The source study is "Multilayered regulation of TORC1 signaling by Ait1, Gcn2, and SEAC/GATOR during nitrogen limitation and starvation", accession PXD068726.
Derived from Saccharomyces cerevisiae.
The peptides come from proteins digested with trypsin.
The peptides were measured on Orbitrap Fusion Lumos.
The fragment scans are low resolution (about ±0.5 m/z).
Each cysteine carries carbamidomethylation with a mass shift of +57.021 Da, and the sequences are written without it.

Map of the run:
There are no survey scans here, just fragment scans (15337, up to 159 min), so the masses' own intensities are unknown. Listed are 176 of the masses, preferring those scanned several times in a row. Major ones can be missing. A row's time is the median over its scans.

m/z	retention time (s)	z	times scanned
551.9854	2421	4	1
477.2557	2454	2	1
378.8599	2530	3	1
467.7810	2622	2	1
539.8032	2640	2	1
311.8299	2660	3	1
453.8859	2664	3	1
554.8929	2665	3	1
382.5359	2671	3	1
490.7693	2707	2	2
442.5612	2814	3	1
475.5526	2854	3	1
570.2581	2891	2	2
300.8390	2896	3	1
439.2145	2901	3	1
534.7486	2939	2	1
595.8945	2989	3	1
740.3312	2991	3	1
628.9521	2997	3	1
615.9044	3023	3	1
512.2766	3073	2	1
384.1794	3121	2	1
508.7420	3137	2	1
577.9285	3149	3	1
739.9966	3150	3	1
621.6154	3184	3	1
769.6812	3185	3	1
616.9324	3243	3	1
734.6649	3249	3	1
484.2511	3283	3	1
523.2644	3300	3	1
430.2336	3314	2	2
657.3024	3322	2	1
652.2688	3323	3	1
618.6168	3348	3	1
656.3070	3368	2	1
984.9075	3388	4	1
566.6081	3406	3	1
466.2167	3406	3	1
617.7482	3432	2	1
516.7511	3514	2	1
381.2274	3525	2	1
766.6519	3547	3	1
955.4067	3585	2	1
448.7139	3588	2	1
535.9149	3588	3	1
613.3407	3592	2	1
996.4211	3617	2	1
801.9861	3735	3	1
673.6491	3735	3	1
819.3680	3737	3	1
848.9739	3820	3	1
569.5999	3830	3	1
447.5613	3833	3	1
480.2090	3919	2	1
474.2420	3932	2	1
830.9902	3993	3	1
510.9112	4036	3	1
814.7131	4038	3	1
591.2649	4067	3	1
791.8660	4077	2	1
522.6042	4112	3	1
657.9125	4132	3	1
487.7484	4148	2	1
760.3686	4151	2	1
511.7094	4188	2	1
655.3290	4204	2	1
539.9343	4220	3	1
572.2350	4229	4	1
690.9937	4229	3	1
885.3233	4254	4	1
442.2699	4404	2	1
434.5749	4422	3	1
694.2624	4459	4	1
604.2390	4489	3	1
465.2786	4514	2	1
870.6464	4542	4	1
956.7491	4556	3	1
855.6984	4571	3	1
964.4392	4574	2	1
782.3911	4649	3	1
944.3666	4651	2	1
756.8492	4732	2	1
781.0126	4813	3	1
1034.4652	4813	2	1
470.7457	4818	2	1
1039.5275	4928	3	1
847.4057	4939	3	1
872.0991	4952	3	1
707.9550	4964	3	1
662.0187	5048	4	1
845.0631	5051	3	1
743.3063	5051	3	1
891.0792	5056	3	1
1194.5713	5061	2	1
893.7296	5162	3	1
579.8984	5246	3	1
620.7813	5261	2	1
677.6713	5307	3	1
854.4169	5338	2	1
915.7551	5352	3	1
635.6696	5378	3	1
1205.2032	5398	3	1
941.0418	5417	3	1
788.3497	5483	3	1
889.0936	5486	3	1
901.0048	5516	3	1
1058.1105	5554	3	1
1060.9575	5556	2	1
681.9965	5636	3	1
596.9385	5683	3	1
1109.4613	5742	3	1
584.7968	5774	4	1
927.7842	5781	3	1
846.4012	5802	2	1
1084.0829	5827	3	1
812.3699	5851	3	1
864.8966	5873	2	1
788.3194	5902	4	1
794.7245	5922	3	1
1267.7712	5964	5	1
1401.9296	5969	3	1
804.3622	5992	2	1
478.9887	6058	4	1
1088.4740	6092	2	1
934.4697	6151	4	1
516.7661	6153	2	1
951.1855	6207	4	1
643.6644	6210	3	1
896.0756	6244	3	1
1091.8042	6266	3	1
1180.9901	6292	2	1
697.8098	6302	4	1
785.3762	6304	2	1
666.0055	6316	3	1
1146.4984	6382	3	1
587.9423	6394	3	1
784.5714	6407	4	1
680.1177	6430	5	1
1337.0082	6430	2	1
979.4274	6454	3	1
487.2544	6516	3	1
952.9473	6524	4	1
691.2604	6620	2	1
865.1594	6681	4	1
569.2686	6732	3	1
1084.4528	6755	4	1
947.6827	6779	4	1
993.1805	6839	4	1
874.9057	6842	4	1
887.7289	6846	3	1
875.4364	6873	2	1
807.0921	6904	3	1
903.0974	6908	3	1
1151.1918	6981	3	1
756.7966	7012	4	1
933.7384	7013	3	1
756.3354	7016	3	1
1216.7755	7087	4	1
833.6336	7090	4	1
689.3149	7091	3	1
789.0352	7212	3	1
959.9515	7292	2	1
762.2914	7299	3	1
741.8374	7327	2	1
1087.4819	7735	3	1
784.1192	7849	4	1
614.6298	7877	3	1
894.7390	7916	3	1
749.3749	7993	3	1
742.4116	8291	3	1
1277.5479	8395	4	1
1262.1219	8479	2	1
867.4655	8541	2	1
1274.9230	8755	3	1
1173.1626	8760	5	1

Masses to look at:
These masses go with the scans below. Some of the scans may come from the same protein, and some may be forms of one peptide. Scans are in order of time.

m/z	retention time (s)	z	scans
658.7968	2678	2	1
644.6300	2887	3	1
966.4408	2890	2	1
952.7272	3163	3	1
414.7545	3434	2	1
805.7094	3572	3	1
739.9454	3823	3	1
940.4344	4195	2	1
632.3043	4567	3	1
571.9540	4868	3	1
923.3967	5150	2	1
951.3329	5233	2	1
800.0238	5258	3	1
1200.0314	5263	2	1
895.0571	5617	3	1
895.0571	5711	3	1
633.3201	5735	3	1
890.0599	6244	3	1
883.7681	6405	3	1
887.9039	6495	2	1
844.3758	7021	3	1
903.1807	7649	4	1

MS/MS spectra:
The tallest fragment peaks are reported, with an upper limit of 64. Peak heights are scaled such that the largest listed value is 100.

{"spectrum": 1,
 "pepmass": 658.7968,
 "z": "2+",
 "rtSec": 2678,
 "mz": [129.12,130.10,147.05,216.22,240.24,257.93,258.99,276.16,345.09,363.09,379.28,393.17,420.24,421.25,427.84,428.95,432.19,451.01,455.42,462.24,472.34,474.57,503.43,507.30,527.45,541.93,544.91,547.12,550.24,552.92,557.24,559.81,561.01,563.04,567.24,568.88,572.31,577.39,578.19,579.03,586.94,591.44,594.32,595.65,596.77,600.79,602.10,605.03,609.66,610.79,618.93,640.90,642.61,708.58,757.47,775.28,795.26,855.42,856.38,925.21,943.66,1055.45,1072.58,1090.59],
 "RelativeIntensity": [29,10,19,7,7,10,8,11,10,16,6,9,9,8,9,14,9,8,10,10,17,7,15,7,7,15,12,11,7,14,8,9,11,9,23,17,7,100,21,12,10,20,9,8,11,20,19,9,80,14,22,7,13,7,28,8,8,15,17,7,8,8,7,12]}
Annotated peaks: {"147.05": "y1", "276.16": "y2", "363.09": "y3", "462.24": "y4", "577.39": "y5", "855.42": "b7", "129.12": "y1-H2O", "345.09": "y3-H2O", "775.28": "y7-H2O", "507.30": "b4-NH3", "527.45": "b5-H3PO4", "757.47": "b7-H3PO4", "379.28": "b7-H3PO4^2", "856.38": "b8-H3PO4", "428.95": "b8-H3PO4^2", "1072.58": "b10-H3PO4", "609.66": "precursor-H3PO4^2", "578.19": "y5 M+1"}
Proposed sequence: ISRS[+79.9663]TDDVSEK - 40%; or ISRST[+79.9663]DDVSEK - 30%; or IS[+79.9663]RSTDDVSEK - 25%
The fragments leave the site open.

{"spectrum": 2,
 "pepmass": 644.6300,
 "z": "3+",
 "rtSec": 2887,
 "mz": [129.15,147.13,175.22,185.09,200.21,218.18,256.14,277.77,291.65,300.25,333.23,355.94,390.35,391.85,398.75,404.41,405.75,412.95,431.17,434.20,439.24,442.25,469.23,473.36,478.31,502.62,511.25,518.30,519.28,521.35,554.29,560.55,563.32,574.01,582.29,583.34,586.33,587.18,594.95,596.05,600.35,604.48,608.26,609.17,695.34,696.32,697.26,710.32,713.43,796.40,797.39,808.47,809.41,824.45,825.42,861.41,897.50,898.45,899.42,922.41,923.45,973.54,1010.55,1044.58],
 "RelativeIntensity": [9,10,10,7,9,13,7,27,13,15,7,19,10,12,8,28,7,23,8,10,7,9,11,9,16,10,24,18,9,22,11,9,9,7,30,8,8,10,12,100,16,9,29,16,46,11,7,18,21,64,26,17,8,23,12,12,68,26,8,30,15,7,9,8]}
Annotated peaks: {"175.22": "y1", "333.23": "y3", "434.20": "y4", "521.35": "y5", "608.26": "y6", "695.34": "y7", "796.40": "y8", "398.75": "y8^2", "897.50": "y9", "1010.55": "y10", "442.25": "b4", "808.47": "b7", "922.41": "b8", "518.30": "b9^2", "511.25": "b5-H3PO4", "256.14": "b5-H3PO4^2", "582.29": "b6-H3PO4", "291.65": "b6-H3PO4^2", "710.32": "b7-H3PO4", "355.94": "b7-H3PO4^2", "824.45": "b8-H3PO4", "412.95": "b8-H3PO4^2", "469.23": "b9-H3PO4^2", "129.15": "a1", "300.25": "a3", "583.34": "b6-H3PO4 M+1", "696.32": "y7 M+1", "797.39": "y8 M+1", "809.41": "b7 M+1", "825.42": "b8-H3PO4 M+1", "898.45": "y9 M+1", "923.45": "b8 M+1"}
Proposed sequence: RGNNS[+79.9663]AQNLTTSSSTASR - 99%

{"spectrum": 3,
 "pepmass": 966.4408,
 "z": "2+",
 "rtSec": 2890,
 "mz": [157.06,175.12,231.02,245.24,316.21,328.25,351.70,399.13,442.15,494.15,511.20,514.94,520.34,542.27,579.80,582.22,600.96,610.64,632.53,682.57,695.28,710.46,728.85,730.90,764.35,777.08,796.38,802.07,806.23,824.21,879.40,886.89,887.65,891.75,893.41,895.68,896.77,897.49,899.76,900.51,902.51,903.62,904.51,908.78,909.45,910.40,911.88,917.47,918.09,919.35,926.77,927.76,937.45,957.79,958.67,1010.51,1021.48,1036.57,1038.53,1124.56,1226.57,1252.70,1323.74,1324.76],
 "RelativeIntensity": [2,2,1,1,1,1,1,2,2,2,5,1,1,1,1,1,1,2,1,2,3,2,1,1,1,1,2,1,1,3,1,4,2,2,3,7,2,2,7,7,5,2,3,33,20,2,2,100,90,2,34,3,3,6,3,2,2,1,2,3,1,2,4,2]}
The same neutral mass as scan 2, in a different charge state and at about the same time. Recurring here: that scan's y1, y7 and y9.
Annotated peaks: {"175.12": "y1", "695.28": "y7", "897.49": "y9", "1124.56": "y11", "1323.74": "y13", "157.06": "y1-H2O", "511.20": "b5-H3PO4", "582.22": "b6-H3PO4", "710.46": "b7-H3PO4", "824.21": "b8-H3PO4", "904.51": "b8-H2O", "937.45": "b9-H3PO4", "1038.53": "b10-H3PO4", "1226.57": "b12-H3PO4", "917.47": "precursor-H3PO4^2"}
Proposed sequence: RGNNS[+79.9663]AQNLTTSSSTASR - 99%

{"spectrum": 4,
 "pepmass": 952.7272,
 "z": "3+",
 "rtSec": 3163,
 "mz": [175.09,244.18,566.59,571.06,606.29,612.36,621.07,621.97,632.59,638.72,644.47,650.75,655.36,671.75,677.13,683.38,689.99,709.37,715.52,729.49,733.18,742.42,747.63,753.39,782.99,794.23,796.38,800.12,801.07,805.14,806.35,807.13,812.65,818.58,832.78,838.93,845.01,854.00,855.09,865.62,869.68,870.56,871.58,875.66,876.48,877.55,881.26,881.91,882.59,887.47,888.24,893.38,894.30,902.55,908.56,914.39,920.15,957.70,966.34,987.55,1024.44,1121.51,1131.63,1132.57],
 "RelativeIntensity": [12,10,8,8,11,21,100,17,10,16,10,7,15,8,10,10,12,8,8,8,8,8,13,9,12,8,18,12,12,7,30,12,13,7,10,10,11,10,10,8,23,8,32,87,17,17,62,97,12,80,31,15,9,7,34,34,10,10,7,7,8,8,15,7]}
Annotated peaks: {"175.09": "y1", "729.49": "y6", "987.55": "y8", "621.07": "y10^2", "845.01": "y14^2", "966.34": "y16^2", "1024.44": "y17^2", "871.58": "y22^3", "244.18": "b2", "632.59": "b12-H3PO4^2", "655.36": "y5-NH3 or y11-H3PO4^2", "920.15": "precursor-H3PO4^3"}
Proposed sequence: QDAS[+79.9663]PDDDRSGHSS[+79.9663]PREEGQQQIR via the M+1 peak - 50%

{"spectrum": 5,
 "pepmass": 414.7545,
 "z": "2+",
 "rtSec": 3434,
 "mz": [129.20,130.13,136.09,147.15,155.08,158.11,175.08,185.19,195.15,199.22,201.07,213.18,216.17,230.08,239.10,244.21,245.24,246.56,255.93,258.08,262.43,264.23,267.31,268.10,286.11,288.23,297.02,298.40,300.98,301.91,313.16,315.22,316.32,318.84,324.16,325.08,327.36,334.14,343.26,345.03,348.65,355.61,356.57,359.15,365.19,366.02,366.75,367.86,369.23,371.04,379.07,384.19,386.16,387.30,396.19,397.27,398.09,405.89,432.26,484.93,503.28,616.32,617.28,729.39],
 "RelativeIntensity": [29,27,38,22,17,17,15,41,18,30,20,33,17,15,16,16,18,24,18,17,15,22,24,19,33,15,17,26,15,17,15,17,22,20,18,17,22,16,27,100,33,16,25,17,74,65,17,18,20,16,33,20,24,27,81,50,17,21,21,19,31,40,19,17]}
Annotated peaks: {"175.08": "y1", "432.26": "y3", "503.28": "y4", "616.32": "y5", "729.39": "y6", "365.19": "y6^2", "213.18": "b2", "158.11": "y1-NH3", "195.15": "b2-H2O", "185.19": "a2", "298.40": "a3", "405.89": "precursor-H2O^2", "617.28": "y5 M+1"}
Proposed sequence: VLIAQER - 95%

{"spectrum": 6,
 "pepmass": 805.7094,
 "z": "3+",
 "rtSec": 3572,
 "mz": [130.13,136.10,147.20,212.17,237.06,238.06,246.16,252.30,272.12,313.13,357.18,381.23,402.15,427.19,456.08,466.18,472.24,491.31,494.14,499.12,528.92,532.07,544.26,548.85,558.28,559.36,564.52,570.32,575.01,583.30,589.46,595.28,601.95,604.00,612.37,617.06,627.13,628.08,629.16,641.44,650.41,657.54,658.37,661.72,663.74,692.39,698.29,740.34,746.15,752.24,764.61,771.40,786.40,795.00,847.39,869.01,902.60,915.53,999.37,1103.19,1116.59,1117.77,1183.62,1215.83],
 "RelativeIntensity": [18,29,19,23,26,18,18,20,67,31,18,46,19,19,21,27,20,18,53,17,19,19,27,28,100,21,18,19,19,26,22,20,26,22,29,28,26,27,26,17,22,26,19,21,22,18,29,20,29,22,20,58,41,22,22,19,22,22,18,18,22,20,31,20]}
Annotated peaks: {"147.20": "y1", "246.16": "y2", "558.28": "y5", "786.40": "y7", "915.53": "y8", "1116.59": "y10", "1215.83": "y11", "252.30": "b2", "381.23": "b3", "494.14": "b4", "657.54": "b5", "771.40": "b6", "999.37": "b8", "650.41": "b11^2", "130.13": "y1-NH3", "357.18": "y3-NH3", "641.44": "b11-H2O^2", "136.10": "immonium Y", "559.36": "y5 M+1", "1117.77": "y10 M+1"}
Proposed sequence: HNEIYNNNNSVSNENNPSQVK - 99%

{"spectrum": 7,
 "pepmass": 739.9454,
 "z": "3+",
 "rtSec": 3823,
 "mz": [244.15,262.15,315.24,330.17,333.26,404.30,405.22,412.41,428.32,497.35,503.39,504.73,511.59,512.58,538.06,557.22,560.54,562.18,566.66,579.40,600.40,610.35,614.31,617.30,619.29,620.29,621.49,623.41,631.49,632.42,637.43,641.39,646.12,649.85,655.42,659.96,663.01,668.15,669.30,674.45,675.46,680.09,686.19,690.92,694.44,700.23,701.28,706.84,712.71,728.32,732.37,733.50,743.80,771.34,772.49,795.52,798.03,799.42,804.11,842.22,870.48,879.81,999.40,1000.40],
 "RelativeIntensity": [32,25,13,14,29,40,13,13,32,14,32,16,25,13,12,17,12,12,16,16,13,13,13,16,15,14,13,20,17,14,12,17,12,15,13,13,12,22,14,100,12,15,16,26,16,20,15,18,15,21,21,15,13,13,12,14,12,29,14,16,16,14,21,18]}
Annotated peaks: -
Proposed sequence: unassigned

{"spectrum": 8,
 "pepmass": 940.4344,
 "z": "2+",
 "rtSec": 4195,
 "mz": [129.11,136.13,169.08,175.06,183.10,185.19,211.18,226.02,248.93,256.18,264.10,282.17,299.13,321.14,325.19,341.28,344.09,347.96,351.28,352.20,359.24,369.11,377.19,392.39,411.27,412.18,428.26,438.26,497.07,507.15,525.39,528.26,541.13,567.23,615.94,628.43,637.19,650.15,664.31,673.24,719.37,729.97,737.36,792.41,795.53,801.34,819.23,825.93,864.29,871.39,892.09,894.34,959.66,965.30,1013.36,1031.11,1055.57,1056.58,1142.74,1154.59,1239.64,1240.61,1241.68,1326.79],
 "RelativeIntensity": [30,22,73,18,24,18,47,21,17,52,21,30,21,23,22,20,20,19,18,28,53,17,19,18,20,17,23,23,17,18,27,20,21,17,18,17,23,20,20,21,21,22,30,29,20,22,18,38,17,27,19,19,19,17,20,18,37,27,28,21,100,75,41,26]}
Annotated peaks: {"175.06": "y1", "359.24": "y3", "211.18": "b2", "282.17": "b3", "369.11": "b4", "871.39": "y9-H3PO4", "1055.57": "y11-H3PO4", "1239.64": "y13-H3PO4", "264.10": "b3-H2O", "351.28": "b4-H2O", "438.26": "b5-H2O", "525.39": "b6-H2O", "183.10": "a2", "341.28": "a4", "428.26": "y4-H3PO4 or a5"}
Proposed sequence: LPASSSPSPSPTSSAS[+79.9663]PSR - 75%; or LPASSSPSPSPTSS[+79.9663]ASPSR - 10%; or LPASSSPSPSPTS[+79.9663]SASPSR - 5%; or LPASSSPSPS[+79.9663]PTSSASPSR - 5%
The fragments leave the site open.

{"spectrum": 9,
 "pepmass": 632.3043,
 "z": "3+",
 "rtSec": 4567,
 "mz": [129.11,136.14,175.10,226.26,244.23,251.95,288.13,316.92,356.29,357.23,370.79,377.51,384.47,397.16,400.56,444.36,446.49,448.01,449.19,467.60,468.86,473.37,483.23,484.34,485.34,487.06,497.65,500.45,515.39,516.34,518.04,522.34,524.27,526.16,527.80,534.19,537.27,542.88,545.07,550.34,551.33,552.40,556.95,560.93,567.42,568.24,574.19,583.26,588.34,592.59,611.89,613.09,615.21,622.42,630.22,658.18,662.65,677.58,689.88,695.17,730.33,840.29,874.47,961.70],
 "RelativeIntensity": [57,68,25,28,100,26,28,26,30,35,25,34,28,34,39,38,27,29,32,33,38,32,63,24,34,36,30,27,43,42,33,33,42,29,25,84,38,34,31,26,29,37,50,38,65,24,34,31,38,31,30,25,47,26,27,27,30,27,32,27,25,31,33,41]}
Annotated peaks: {"244.23": "y2", "357.23": "y3", "444.36": "y4", "515.39": "y5", "730.33": "y7", "874.47": "y9", "840.29": "y16^2", "658.18": "b6", "583.26": "b11^2", "129.11": "y1-H2O", "226.26": "y2-H2O", "677.58": "b14-H3PO4^2", "136.14": "immonium Y"}
Proposed sequence: KSSS[+79.9663]STYLSGSSQASLPK - 20%; or KSS[+79.9663]SSTYLSGSSQASLPK - 20%; or KSSSSTY[+79.9663]LSGSSQASLPK - 15%; or KSSSS[+79.9663]TYLSGSSQASLPK - 15%
The fragments leave the site open.

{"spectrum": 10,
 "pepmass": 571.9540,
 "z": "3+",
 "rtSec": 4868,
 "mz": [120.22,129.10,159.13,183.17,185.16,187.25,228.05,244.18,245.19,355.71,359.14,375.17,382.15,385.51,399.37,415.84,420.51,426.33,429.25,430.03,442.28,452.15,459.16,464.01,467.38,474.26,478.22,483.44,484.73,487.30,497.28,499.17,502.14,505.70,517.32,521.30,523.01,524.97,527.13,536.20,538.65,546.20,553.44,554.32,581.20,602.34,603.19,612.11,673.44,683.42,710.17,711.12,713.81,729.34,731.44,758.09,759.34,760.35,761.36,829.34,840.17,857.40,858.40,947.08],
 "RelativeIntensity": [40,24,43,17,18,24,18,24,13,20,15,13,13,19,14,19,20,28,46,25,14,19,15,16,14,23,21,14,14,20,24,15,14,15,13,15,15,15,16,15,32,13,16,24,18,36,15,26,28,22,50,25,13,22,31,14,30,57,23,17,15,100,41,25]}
Annotated peaks: {"487.30": "y4", "602.34": "y5", "673.44": "y6", "760.35": "y7", "581.20": "b5", "710.17": "b6", "355.71": "b6^2", "521.30": "b9^2", "759.34": "b7-H3PO4", "129.10": "a1 or y1-H2O", "429.25": "y8^2 or b7^2", "857.40": "y8 or b7", "120.22": "immonium F", "603.19": "y5 M+1", "711.12": "b6 M+1", "761.36": "y7 M+1"}
Proposed sequence: RS[+79.9663]SIGEFPSADALRK - 55%; or RSS[+79.9663]IGEFPSADALRK - 45%
The fragments leave the site open.

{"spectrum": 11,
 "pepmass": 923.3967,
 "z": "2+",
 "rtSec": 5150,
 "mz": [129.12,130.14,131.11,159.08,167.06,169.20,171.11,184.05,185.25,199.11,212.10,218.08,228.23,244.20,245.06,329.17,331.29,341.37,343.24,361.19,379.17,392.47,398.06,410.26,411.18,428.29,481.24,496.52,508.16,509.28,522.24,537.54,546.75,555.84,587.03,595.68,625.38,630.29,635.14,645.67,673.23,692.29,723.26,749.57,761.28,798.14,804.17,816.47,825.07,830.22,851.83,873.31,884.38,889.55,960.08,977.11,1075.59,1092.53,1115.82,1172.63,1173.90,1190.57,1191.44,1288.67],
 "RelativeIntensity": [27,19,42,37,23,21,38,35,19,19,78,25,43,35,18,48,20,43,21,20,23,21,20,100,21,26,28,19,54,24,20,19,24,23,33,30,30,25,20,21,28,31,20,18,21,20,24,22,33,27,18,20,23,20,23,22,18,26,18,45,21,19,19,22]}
Annotated peaks: {"244.20": "y2", "508.16": "y4", "692.29": "y6", "1288.67": "y12", "159.08": "b2", "129.12": "y1-H2O", "410.26": "y4-H3PO4", "481.24": "y5-H3PO4", "761.28": "y7-H2O", "428.29": "y9-H3PO4^2", "1190.57": "y12-H3PO4", "228.23": "b3-H2O", "329.17": "b4-H2O", "804.17": "b8-H2O", "131.11": "a2", "218.08": "a3", "509.28": "y4 M+1"}
Proposed sequence: SASTPNPS[+79.9663]ASSSLAPS[+79.9663]PK - 35%; or SASTPNPSAS[+79.9663]SSLAPS[+79.9663]PK - 25%; or SASTPNPSASSS[+79.9663]LAPS[+79.9663]PK - 20%; or SASTPNPSASS[+79.9663]SLAPS[+79.9663]PK - 10%
The fragments leave the site open.

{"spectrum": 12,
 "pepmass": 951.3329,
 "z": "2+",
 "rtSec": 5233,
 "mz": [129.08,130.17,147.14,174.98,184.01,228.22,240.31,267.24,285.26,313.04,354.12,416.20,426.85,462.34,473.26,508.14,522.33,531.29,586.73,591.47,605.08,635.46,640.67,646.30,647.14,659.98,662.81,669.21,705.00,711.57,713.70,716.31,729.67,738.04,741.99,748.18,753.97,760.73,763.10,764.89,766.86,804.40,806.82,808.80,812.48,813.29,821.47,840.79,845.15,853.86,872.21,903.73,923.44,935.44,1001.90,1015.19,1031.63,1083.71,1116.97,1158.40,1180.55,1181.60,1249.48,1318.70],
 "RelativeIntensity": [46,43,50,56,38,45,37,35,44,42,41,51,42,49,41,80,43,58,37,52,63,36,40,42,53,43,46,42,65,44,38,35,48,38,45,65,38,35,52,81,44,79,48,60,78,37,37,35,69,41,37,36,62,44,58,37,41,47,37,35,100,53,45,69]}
Annotated peaks: {"174.98": "y1", "416.20": "y3", "531.29": "y4", "646.30": "y5", "923.44": "y7", "462.34": "y7^2", "1180.55": "y9", "1249.48": "y10-H3PO4", "184.01": "b2-H3PO4", "313.04": "b3-H3PO4", "1158.40": "b10-H3PO4", "1181.60": "y9 M+1"}
Proposed sequence: NS[+79.9663]EGSS[+79.9663]PCYNDDQIR - 75%; or NS[+79.9663]EGS[+79.9663]SPCYNDDQIR - 20%
The fragments leave the site open.

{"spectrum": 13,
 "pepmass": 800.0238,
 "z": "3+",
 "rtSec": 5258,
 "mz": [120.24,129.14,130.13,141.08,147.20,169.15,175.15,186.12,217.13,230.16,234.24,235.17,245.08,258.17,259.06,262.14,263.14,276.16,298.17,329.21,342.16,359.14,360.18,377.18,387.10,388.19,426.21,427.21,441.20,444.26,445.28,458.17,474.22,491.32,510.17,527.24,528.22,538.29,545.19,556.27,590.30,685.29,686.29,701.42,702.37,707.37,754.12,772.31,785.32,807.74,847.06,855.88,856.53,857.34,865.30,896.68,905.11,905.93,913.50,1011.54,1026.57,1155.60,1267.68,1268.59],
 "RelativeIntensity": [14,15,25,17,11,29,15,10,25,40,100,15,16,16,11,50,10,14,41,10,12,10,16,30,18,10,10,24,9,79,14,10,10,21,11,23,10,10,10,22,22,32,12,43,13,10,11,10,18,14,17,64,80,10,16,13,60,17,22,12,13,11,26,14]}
Annotated peaks: {"147.20": "y1", "276.16": "y2", "444.26": "y4", "856.53": "y14^2", "905.11": "y15^2", "262.14": "b2", "377.18": "b3", "491.32": "b4", "590.30": "b5", "129.14": "y1-H2O", "130.13": "y1-NH3", "258.17": "y2-H2O", "329.21": "y3-H2O", "427.21": "y4-NH3", "527.24": "y5-H3PO4", "785.32": "y7-H3PO4", "913.50": "y8-H3PO4", "1155.60": "y10-H3PO4", "245.08": "b2-NH3", "359.14": "b3-H2O", "360.18": "b3-NH3", "474.22": "b4-NH3", "685.29": "b12-H2O^2", "234.24": "a2", "1011.54": "y8 or y17^2", "1026.57": "y9-H3PO4 or b17^2", "120.24": "immonium F", "445.28": "y4 M+1", "528.22": "y5-H3PO4 M+1"}
Proposed sequence: NFDNVPAEEEEIKEET[+79.9663]PAEK - 99%

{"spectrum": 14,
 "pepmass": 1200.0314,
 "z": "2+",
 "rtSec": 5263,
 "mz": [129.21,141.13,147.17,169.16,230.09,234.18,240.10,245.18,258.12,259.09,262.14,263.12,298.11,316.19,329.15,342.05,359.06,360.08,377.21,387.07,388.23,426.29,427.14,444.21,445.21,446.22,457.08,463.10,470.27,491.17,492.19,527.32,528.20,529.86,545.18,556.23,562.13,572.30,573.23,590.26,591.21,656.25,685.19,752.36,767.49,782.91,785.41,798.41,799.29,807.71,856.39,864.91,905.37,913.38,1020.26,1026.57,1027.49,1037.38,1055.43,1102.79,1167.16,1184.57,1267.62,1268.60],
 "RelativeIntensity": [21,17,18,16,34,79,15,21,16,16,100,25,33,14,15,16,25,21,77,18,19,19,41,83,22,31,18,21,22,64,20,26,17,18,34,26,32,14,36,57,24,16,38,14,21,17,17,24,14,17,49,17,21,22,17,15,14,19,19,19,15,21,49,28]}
Annotated peaks: {"147.17": "y1", "444.21": "y4", "856.39": "y14^2", "262.14": "b2", "377.21": "b3", "491.17": "b4", "590.26": "b5", "258.12": "y2-H2O", "259.09": "y2-NH3", "329.15": "y3-H2O", "426.29": "y4-H2O", "527.32": "y5-H3PO4", "656.25": "y6-H3PO4", "785.41": "y7-H3PO4", "913.38": "y8-H3PO4", "1026.57": "y9-H3PO4", "245.18": "b2-NH3", "359.06": "b3-H2O", "572.30": "b5-H2O", "573.23": "b5-NH3", "234.18": "a2", "905.37": "y15^2 or y16-H3PO4^2", "445.21": "y4 M+1", "492.19": "b4 M+1", "591.21": "b5 M+1"}
Proposed sequence: NFDNVPAEEEEIKEET[+79.9663]PAEK via the M+1 peak - 99%

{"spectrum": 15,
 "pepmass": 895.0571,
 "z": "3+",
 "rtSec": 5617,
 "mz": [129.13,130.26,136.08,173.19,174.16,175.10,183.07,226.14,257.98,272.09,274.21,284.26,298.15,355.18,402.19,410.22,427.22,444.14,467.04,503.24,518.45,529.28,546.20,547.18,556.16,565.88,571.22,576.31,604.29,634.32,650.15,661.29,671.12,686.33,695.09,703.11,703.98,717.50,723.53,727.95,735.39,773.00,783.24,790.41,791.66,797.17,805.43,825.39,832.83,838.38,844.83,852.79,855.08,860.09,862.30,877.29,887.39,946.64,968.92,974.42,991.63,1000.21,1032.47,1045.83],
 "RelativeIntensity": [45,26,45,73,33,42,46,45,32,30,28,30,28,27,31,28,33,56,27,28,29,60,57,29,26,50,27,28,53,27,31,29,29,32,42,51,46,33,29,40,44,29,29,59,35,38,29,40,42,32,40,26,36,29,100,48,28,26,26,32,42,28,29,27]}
Annotated peaks: {"175.10": "y1", "402.19": "y3", "503.24": "y4", "604.29": "y5", "790.41": "y7", "877.29": "y8", "844.83": "y15^2", "272.09": "b3", "855.08": "b17-H3PO4^2", "173.19": "a2", "991.63": "y9 or b20-H3PO4^2", "862.30": "precursor-H3PO4^3"}
Proposed sequence: TVAADQS[+79.9663]ATAPSS[+79.9663]PTM[+15.9949]NSSVTTINR - 20%; or TVAADQSATAPS[+79.9663]S[+79.9663]PTM[+15.9949]NSSVTTINR - 15%; or T[+79.9663]VAADQSATAPSS[+79.9663]PTM[+15.9949]NSSVTTINR - 10%; or TVAADQSAT[+79.9663]APSS[+79.9663]PTM[+15.9949]NSSVTTINR - 10%
The fragments leave the site open.

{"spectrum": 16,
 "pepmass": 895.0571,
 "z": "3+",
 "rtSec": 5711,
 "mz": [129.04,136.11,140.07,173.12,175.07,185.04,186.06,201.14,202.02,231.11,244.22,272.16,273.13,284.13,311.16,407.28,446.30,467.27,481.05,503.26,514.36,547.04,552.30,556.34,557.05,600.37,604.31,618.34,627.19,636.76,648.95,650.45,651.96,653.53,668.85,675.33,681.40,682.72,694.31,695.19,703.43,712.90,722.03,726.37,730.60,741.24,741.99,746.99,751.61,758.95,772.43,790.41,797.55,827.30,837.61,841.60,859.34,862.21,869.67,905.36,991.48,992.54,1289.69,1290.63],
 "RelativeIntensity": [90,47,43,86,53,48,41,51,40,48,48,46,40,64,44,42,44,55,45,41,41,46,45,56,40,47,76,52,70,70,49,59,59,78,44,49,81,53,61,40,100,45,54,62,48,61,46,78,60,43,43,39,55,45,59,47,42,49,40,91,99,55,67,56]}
Annotated peaks: {"175.07": "y1", "503.26": "y4", "604.31": "y5", "703.43": "y6", "790.41": "y7", "991.48": "y9", "668.85": "y12^2", "201.14": "b2", "272.16": "b3", "726.37": "b8-H3PO4", "173.12": "a2", "244.22": "a3", "992.54": "y9 M+1"}
Proposed sequence: TVAADQS[+79.9663]ATAPSS[+79.9663]PTM[+15.9949]NSSVTTINR - 40%; or TVAADQS[+79.9663]ATAPS[+79.9663]SPTM[+15.9949]NSSVTTINR - 15%; or TVAADQSAT[+79.9663]APSS[+79.9663]PTM[+15.9949]NSSVTTINR - 15%; or TVAADQSATAPS[+79.9663]S[+79.9663]PTM[+15.9949]NSSVTTINR - 10%
The fragments leave the site open.

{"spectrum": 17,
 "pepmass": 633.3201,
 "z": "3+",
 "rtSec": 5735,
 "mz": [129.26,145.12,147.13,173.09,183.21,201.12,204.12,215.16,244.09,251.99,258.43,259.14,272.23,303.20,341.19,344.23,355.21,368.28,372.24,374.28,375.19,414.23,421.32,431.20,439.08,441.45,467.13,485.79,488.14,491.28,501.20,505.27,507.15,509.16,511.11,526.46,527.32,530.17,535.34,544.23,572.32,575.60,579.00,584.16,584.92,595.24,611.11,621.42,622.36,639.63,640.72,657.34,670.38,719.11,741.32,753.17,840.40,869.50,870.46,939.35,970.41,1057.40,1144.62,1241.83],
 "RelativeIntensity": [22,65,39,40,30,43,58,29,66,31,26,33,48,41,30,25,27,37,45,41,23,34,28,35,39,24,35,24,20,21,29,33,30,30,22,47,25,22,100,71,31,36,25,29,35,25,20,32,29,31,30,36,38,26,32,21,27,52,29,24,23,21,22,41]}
Annotated peaks: {"147.13": "y1", "840.40": "y7", "1241.83": "y11", "621.42": "y11^2", "372.24": "b6^2", "1057.40": "b9", "1144.62": "b10", "344.23": "y3-H2O", "215.16": "a2", "491.28": "y4-H2O or b4-H2O", "509.16": "b4 or y4"}
Proposed sequence: KNVS[+79.9663]FSSLNSLMFSKK via the M+1 peak - 60%; or KNVSFSS[+79.9663]LNSLMFSKK via the M+1 peak - 10%; or KNVSFSSLNSLMFS[+79.9663]KK via the M+1 peak - 10%; or KNVSFS[+79.9663]SLNSLMFSKK via the M+1 peak - 5%
The fragments leave the site open.

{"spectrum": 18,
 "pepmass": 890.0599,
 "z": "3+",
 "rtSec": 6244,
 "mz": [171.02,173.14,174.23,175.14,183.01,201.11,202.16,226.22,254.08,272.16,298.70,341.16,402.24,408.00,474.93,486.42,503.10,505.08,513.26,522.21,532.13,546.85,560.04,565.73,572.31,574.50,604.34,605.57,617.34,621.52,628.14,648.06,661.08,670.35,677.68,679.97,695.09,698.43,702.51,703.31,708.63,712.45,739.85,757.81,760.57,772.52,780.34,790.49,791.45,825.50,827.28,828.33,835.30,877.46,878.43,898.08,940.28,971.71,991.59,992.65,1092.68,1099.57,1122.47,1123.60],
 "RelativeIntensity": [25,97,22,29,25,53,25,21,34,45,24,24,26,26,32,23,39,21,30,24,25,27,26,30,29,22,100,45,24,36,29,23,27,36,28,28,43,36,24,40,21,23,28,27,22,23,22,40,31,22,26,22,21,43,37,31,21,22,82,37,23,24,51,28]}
Annotated peaks: {"175.14": "y1", "402.24": "y3", "503.10": "y4", "604.34": "y5", "703.31": "y6", "790.49": "y7", "877.46": "y8", "991.59": "y9", "1122.47": "y10", "661.08": "y12^2", "201.11": "b2", "272.16": "b3", "772.52": "y7-H2O", "183.01": "b2-H2O", "254.08": "b3-H2O", "173.14": "a2", "827.28": "b9-H3PO4 or y15-H2O^2", "992.65": "y9 M+1", "1123.60": "y10 M+1"}
Proposed sequence: TVAADQS[+79.9663]ATAPSS[+79.9663]PTMNSSVTTINR via the M+1 peak - 35%; or TVAADQSAT[+79.9663]APSS[+79.9663]PTMNSSVTTINR via the M+1 peak - 20%; or TVAADQSATAPS[+79.9663]S[+79.9663]PTMNSSVTTINR via the M+1 peak - 20%; or TVAADQS[+79.9663]ATAPS[+79.9663]SPTMNSSVTTINR via the M+1 peak - 10%
The fragments leave the site open.

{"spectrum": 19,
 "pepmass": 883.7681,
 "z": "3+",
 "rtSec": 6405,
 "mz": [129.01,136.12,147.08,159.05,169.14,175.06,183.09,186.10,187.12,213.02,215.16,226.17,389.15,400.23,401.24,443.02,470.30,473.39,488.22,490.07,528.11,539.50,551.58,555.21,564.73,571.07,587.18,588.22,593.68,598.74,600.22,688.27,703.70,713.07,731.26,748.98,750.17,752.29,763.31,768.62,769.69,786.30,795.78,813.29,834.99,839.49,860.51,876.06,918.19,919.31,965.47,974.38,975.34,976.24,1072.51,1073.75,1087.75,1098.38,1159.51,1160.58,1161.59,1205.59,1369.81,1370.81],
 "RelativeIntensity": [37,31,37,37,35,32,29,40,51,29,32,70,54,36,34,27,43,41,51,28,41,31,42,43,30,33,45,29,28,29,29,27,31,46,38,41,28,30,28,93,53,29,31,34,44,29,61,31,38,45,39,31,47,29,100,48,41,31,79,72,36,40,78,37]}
Annotated peaks: {"175.06": "y1", "473.39": "y4", "731.26": "y6", "860.51": "y7", "1072.51": "y9", "1159.51": "y10", "1369.81": "y12", "919.31": "y16^2", "187.12": "b2", "488.22": "b5", "587.18": "b6", "813.29": "b8", "159.05": "a2", "975.34": "y8 or y17^2", "1160.58": "y10 M+1", "1370.81": "y12 M+1"}
Proposed sequence: VSGEDVIIGKTT[+79.9663]PISPDEEELGQR - 75%; or VSGEDVIIGKT[+79.9663]TPISPDEEELGQR - 15%; or VSGEDVIIGKTTPIS[+79.9663]PDEEELGQR - 10%
The fragments leave the site open.

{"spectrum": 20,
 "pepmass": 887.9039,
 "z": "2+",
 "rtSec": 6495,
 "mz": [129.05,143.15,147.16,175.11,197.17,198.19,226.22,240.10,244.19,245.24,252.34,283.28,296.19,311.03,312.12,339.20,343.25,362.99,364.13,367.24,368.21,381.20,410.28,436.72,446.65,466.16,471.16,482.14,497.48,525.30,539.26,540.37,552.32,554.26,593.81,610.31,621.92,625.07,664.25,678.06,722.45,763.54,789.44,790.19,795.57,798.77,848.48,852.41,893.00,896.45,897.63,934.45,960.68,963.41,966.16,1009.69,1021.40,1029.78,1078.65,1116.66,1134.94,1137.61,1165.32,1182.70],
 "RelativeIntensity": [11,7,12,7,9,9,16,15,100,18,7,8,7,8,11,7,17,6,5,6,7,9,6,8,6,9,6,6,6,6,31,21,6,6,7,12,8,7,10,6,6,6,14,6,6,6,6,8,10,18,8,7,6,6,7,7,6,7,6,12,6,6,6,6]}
Annotated peaks: {"147.16": "y1", "244.19": "y2", "343.25": "y3", "539.26": "y5", "610.31": "y6", "795.57": "y8", "896.45": "y9", "1009.69": "y10", "678.06": "b6", "129.05": "y1-H2O", "226.22": "y2-H2O", "1078.65": "y11-H2O", "466.16": "b5-H3PO4", "1137.61": "b12-H3PO4", "897.63": "y9 M+1"}
Proposed sequence: S[+79.9663]TS[+79.9663]AGNSITANAPVVPK via the M+1 peak - 30%; or ST[+79.9663]S[+79.9663]AGNSITANAPVVPK via the M+1 peak - 15%; or S[+79.9663]T[+79.9663]SAGNSITANAPVVPK via the M+1 peak - 15%; or STS[+79.9663]AGNS[+79.9663]ITANAPVVPK via the M+1 peak - 15%
The fragments leave the site open.

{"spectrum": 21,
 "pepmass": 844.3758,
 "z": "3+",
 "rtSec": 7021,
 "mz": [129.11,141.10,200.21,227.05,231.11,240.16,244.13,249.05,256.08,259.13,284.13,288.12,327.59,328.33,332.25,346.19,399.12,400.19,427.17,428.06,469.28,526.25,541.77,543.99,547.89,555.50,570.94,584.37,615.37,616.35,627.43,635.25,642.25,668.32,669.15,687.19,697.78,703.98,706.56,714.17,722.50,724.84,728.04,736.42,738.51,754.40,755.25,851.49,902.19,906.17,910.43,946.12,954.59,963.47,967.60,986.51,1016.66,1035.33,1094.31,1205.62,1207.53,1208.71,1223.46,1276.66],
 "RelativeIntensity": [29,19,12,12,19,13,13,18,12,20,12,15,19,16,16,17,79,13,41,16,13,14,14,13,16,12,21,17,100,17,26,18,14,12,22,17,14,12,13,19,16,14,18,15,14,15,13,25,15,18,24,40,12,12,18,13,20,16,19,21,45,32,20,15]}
Annotated peaks: {"332.25": "y3", "615.37": "y5", "714.17": "y6", "851.49": "y7", "547.89": "y9^2", "1223.46": "y10", "669.15": "y11^2", "963.47": "y8-NH3", "946.12": "y17-H3PO4^2", "346.19": "b3-H3PO4", "249.05": "a2", "616.35": "y5 M+1"}
Proposed sequence: EFS[+79.9663]VAAS[+79.9663]DVELENEHVPWGKK - 99%

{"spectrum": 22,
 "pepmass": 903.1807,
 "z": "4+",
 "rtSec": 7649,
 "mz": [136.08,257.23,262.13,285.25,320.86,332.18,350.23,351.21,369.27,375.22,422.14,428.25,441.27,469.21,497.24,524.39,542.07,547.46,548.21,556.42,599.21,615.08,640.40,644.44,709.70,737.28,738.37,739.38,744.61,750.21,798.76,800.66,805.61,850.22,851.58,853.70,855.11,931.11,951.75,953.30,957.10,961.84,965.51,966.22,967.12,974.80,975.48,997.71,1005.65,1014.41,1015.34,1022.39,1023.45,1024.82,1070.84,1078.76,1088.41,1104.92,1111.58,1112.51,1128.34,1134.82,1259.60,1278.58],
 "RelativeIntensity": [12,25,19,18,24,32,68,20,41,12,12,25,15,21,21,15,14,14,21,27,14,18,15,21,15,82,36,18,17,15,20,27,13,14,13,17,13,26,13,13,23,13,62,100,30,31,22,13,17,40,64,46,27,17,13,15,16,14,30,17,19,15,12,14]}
Annotated peaks: {"262.13": "y2", "375.22": "y3", "640.40": "y5", "320.86": "y5^2", "737.28": "y6", "369.27": "y6^2", "1111.58": "y9", "1278.58": "y10", "931.11": "y15^2", "1015.34": "y17^2", "350.23": "b3", "497.24": "b4", "966.22": "y17-H3PO4^2", "332.18": "b3-H2O", "556.42": "b10^2 or y9^2", "351.21": "b3 M+1", "738.37": "y6 M+1", "1112.51": "y9 M+1"}
Proposed sequence: LVHFPDSSNNFLIPAPRGSS[+79.9663]DS[+79.9663]FNLPHQISR - 35%; or LVHFPDSSNNFLIPAPRGS[+79.9663]SDS[+79.9663]FNLPHQISR - 30%; or LVHFPDS[+79.9663]SNNFLIPAPRGSSDS[+79.9663]FNLPHQISR - 10%; or LVHFPDSSNNFLIPAPRGS[+79.9663]S[+79.9663]DSFNLPHQISR - 5%
The fragments leave the site open.

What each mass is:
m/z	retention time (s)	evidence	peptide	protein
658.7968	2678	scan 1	ISRS[+79.9663]TDDVSEK (site uncertain)	ACM1
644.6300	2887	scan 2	RGNNS[+79.9663]AQNLTTSSSTASR	ASK10
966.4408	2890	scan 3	RGNNS[+79.9663]AQNLTTSSSTASR	ASK10
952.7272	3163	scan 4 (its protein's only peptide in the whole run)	QDAS[+79.9663]PDDDRSGHSS[+79.9663]PREEGQQQIR via the M+1 peak (uncertain)	SIP2, if the peptide is right (rests on one peptide)
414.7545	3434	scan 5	VLIAQER	RPB2
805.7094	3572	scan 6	HNEIYNNNNSVSNENNPSQVK	ACM1
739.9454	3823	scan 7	unknown	-
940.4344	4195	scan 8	LPASSSPSPSPTSSAS[+79.9663]PSR (site uncertain)	GIP4
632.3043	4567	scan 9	KSSS[+79.9663]STYLSGSSQASLPK (only a guess)	ASK10, if the peptide is right
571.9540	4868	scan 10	RS[+79.9663]SIGEFPSADALRK (site uncertain)	ARG5,6
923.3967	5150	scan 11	SASTPNPS[+79.9663]ASSSLAPS[+79.9663]PK (site uncertain)	GIP4
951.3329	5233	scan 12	NS[+79.9663]EGSS[+79.9663]PCYNDDQIR (site uncertain)	ASK10
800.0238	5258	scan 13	NFDNVPAEEEEIKEET[+79.9663]PAEK	CDC60
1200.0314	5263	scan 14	NFDNVPAEEEEIKEET[+79.9663]PAEK via the M+1 peak	CDC60
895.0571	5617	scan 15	TVAADQS[+79.9663]ATAPSS[+79.9663]PTM[+15.9949]NSSVTTINR (only a guess)	ASK10, if the peptide is right
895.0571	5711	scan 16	TVAADQS[+79.9663]ATAPSS[+79.9663]PTM[+15.9949]NSSVTTINR (site uncertain)	ASK10
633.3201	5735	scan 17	KNVS[+79.9663]FSSLNSLMFSKK via the M+1 peak (site uncertain)	ASK10
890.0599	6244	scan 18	TVAADQS[+79.9663]ATAPSS[+79.9663]PTMNSSVTTINR via the M+1 peak (site uncertain)	ASK10
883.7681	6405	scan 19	VSGEDVIIGKTT[+79.9663]PISPDEEELGQR (site uncertain)	RPB2
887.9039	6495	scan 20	S[+79.9663]TS[+79.9663]AGNSITANAPVVPK via the M+1 peak (only a guess)	ASK10, if the peptide is right
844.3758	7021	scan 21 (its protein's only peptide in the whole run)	EFS[+79.9663]VAAS[+79.9663]DVELENEHVPWGKK	HNM1 (rests on one peptide)
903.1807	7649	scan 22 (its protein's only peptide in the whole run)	LVHFPDSSNNFLIPAPRGSS[+79.9663]DS[+79.9663]FNLPHQISR (site uncertain)	JSN1 (rests on one peptide)

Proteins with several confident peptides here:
- Scans 1 and 6: 2 peptides of APC/C-CDH1 modulator 1 (ACM1, Q08981). These scans cover residues 78-98 and 185-195 of its 209 residues.
- Scans 2, 3, 12, 16, 17 and 18: 4 peptides of Activator of SKN7 protein 10 (ASK10, P48361). These scans cover residues 943-957, 1009-1033, 1066-1083 and 1092-1107 of its 1146 residues. Scans 9, 15 and 20 may belong here too.
- Scans 5 and 19: 2 peptides of DNA-directed RNA polymerase II subunit RPB2 (RPB2, P08518). These scans cover residues 211-217 and 905-928 of its 1224 residues.
- Scans 8 and 11: 2 peptides of GLC7-interacting protein 4 (GIP4, P39732). These scans cover residues 457-475 and 594-611 of its 760 residues.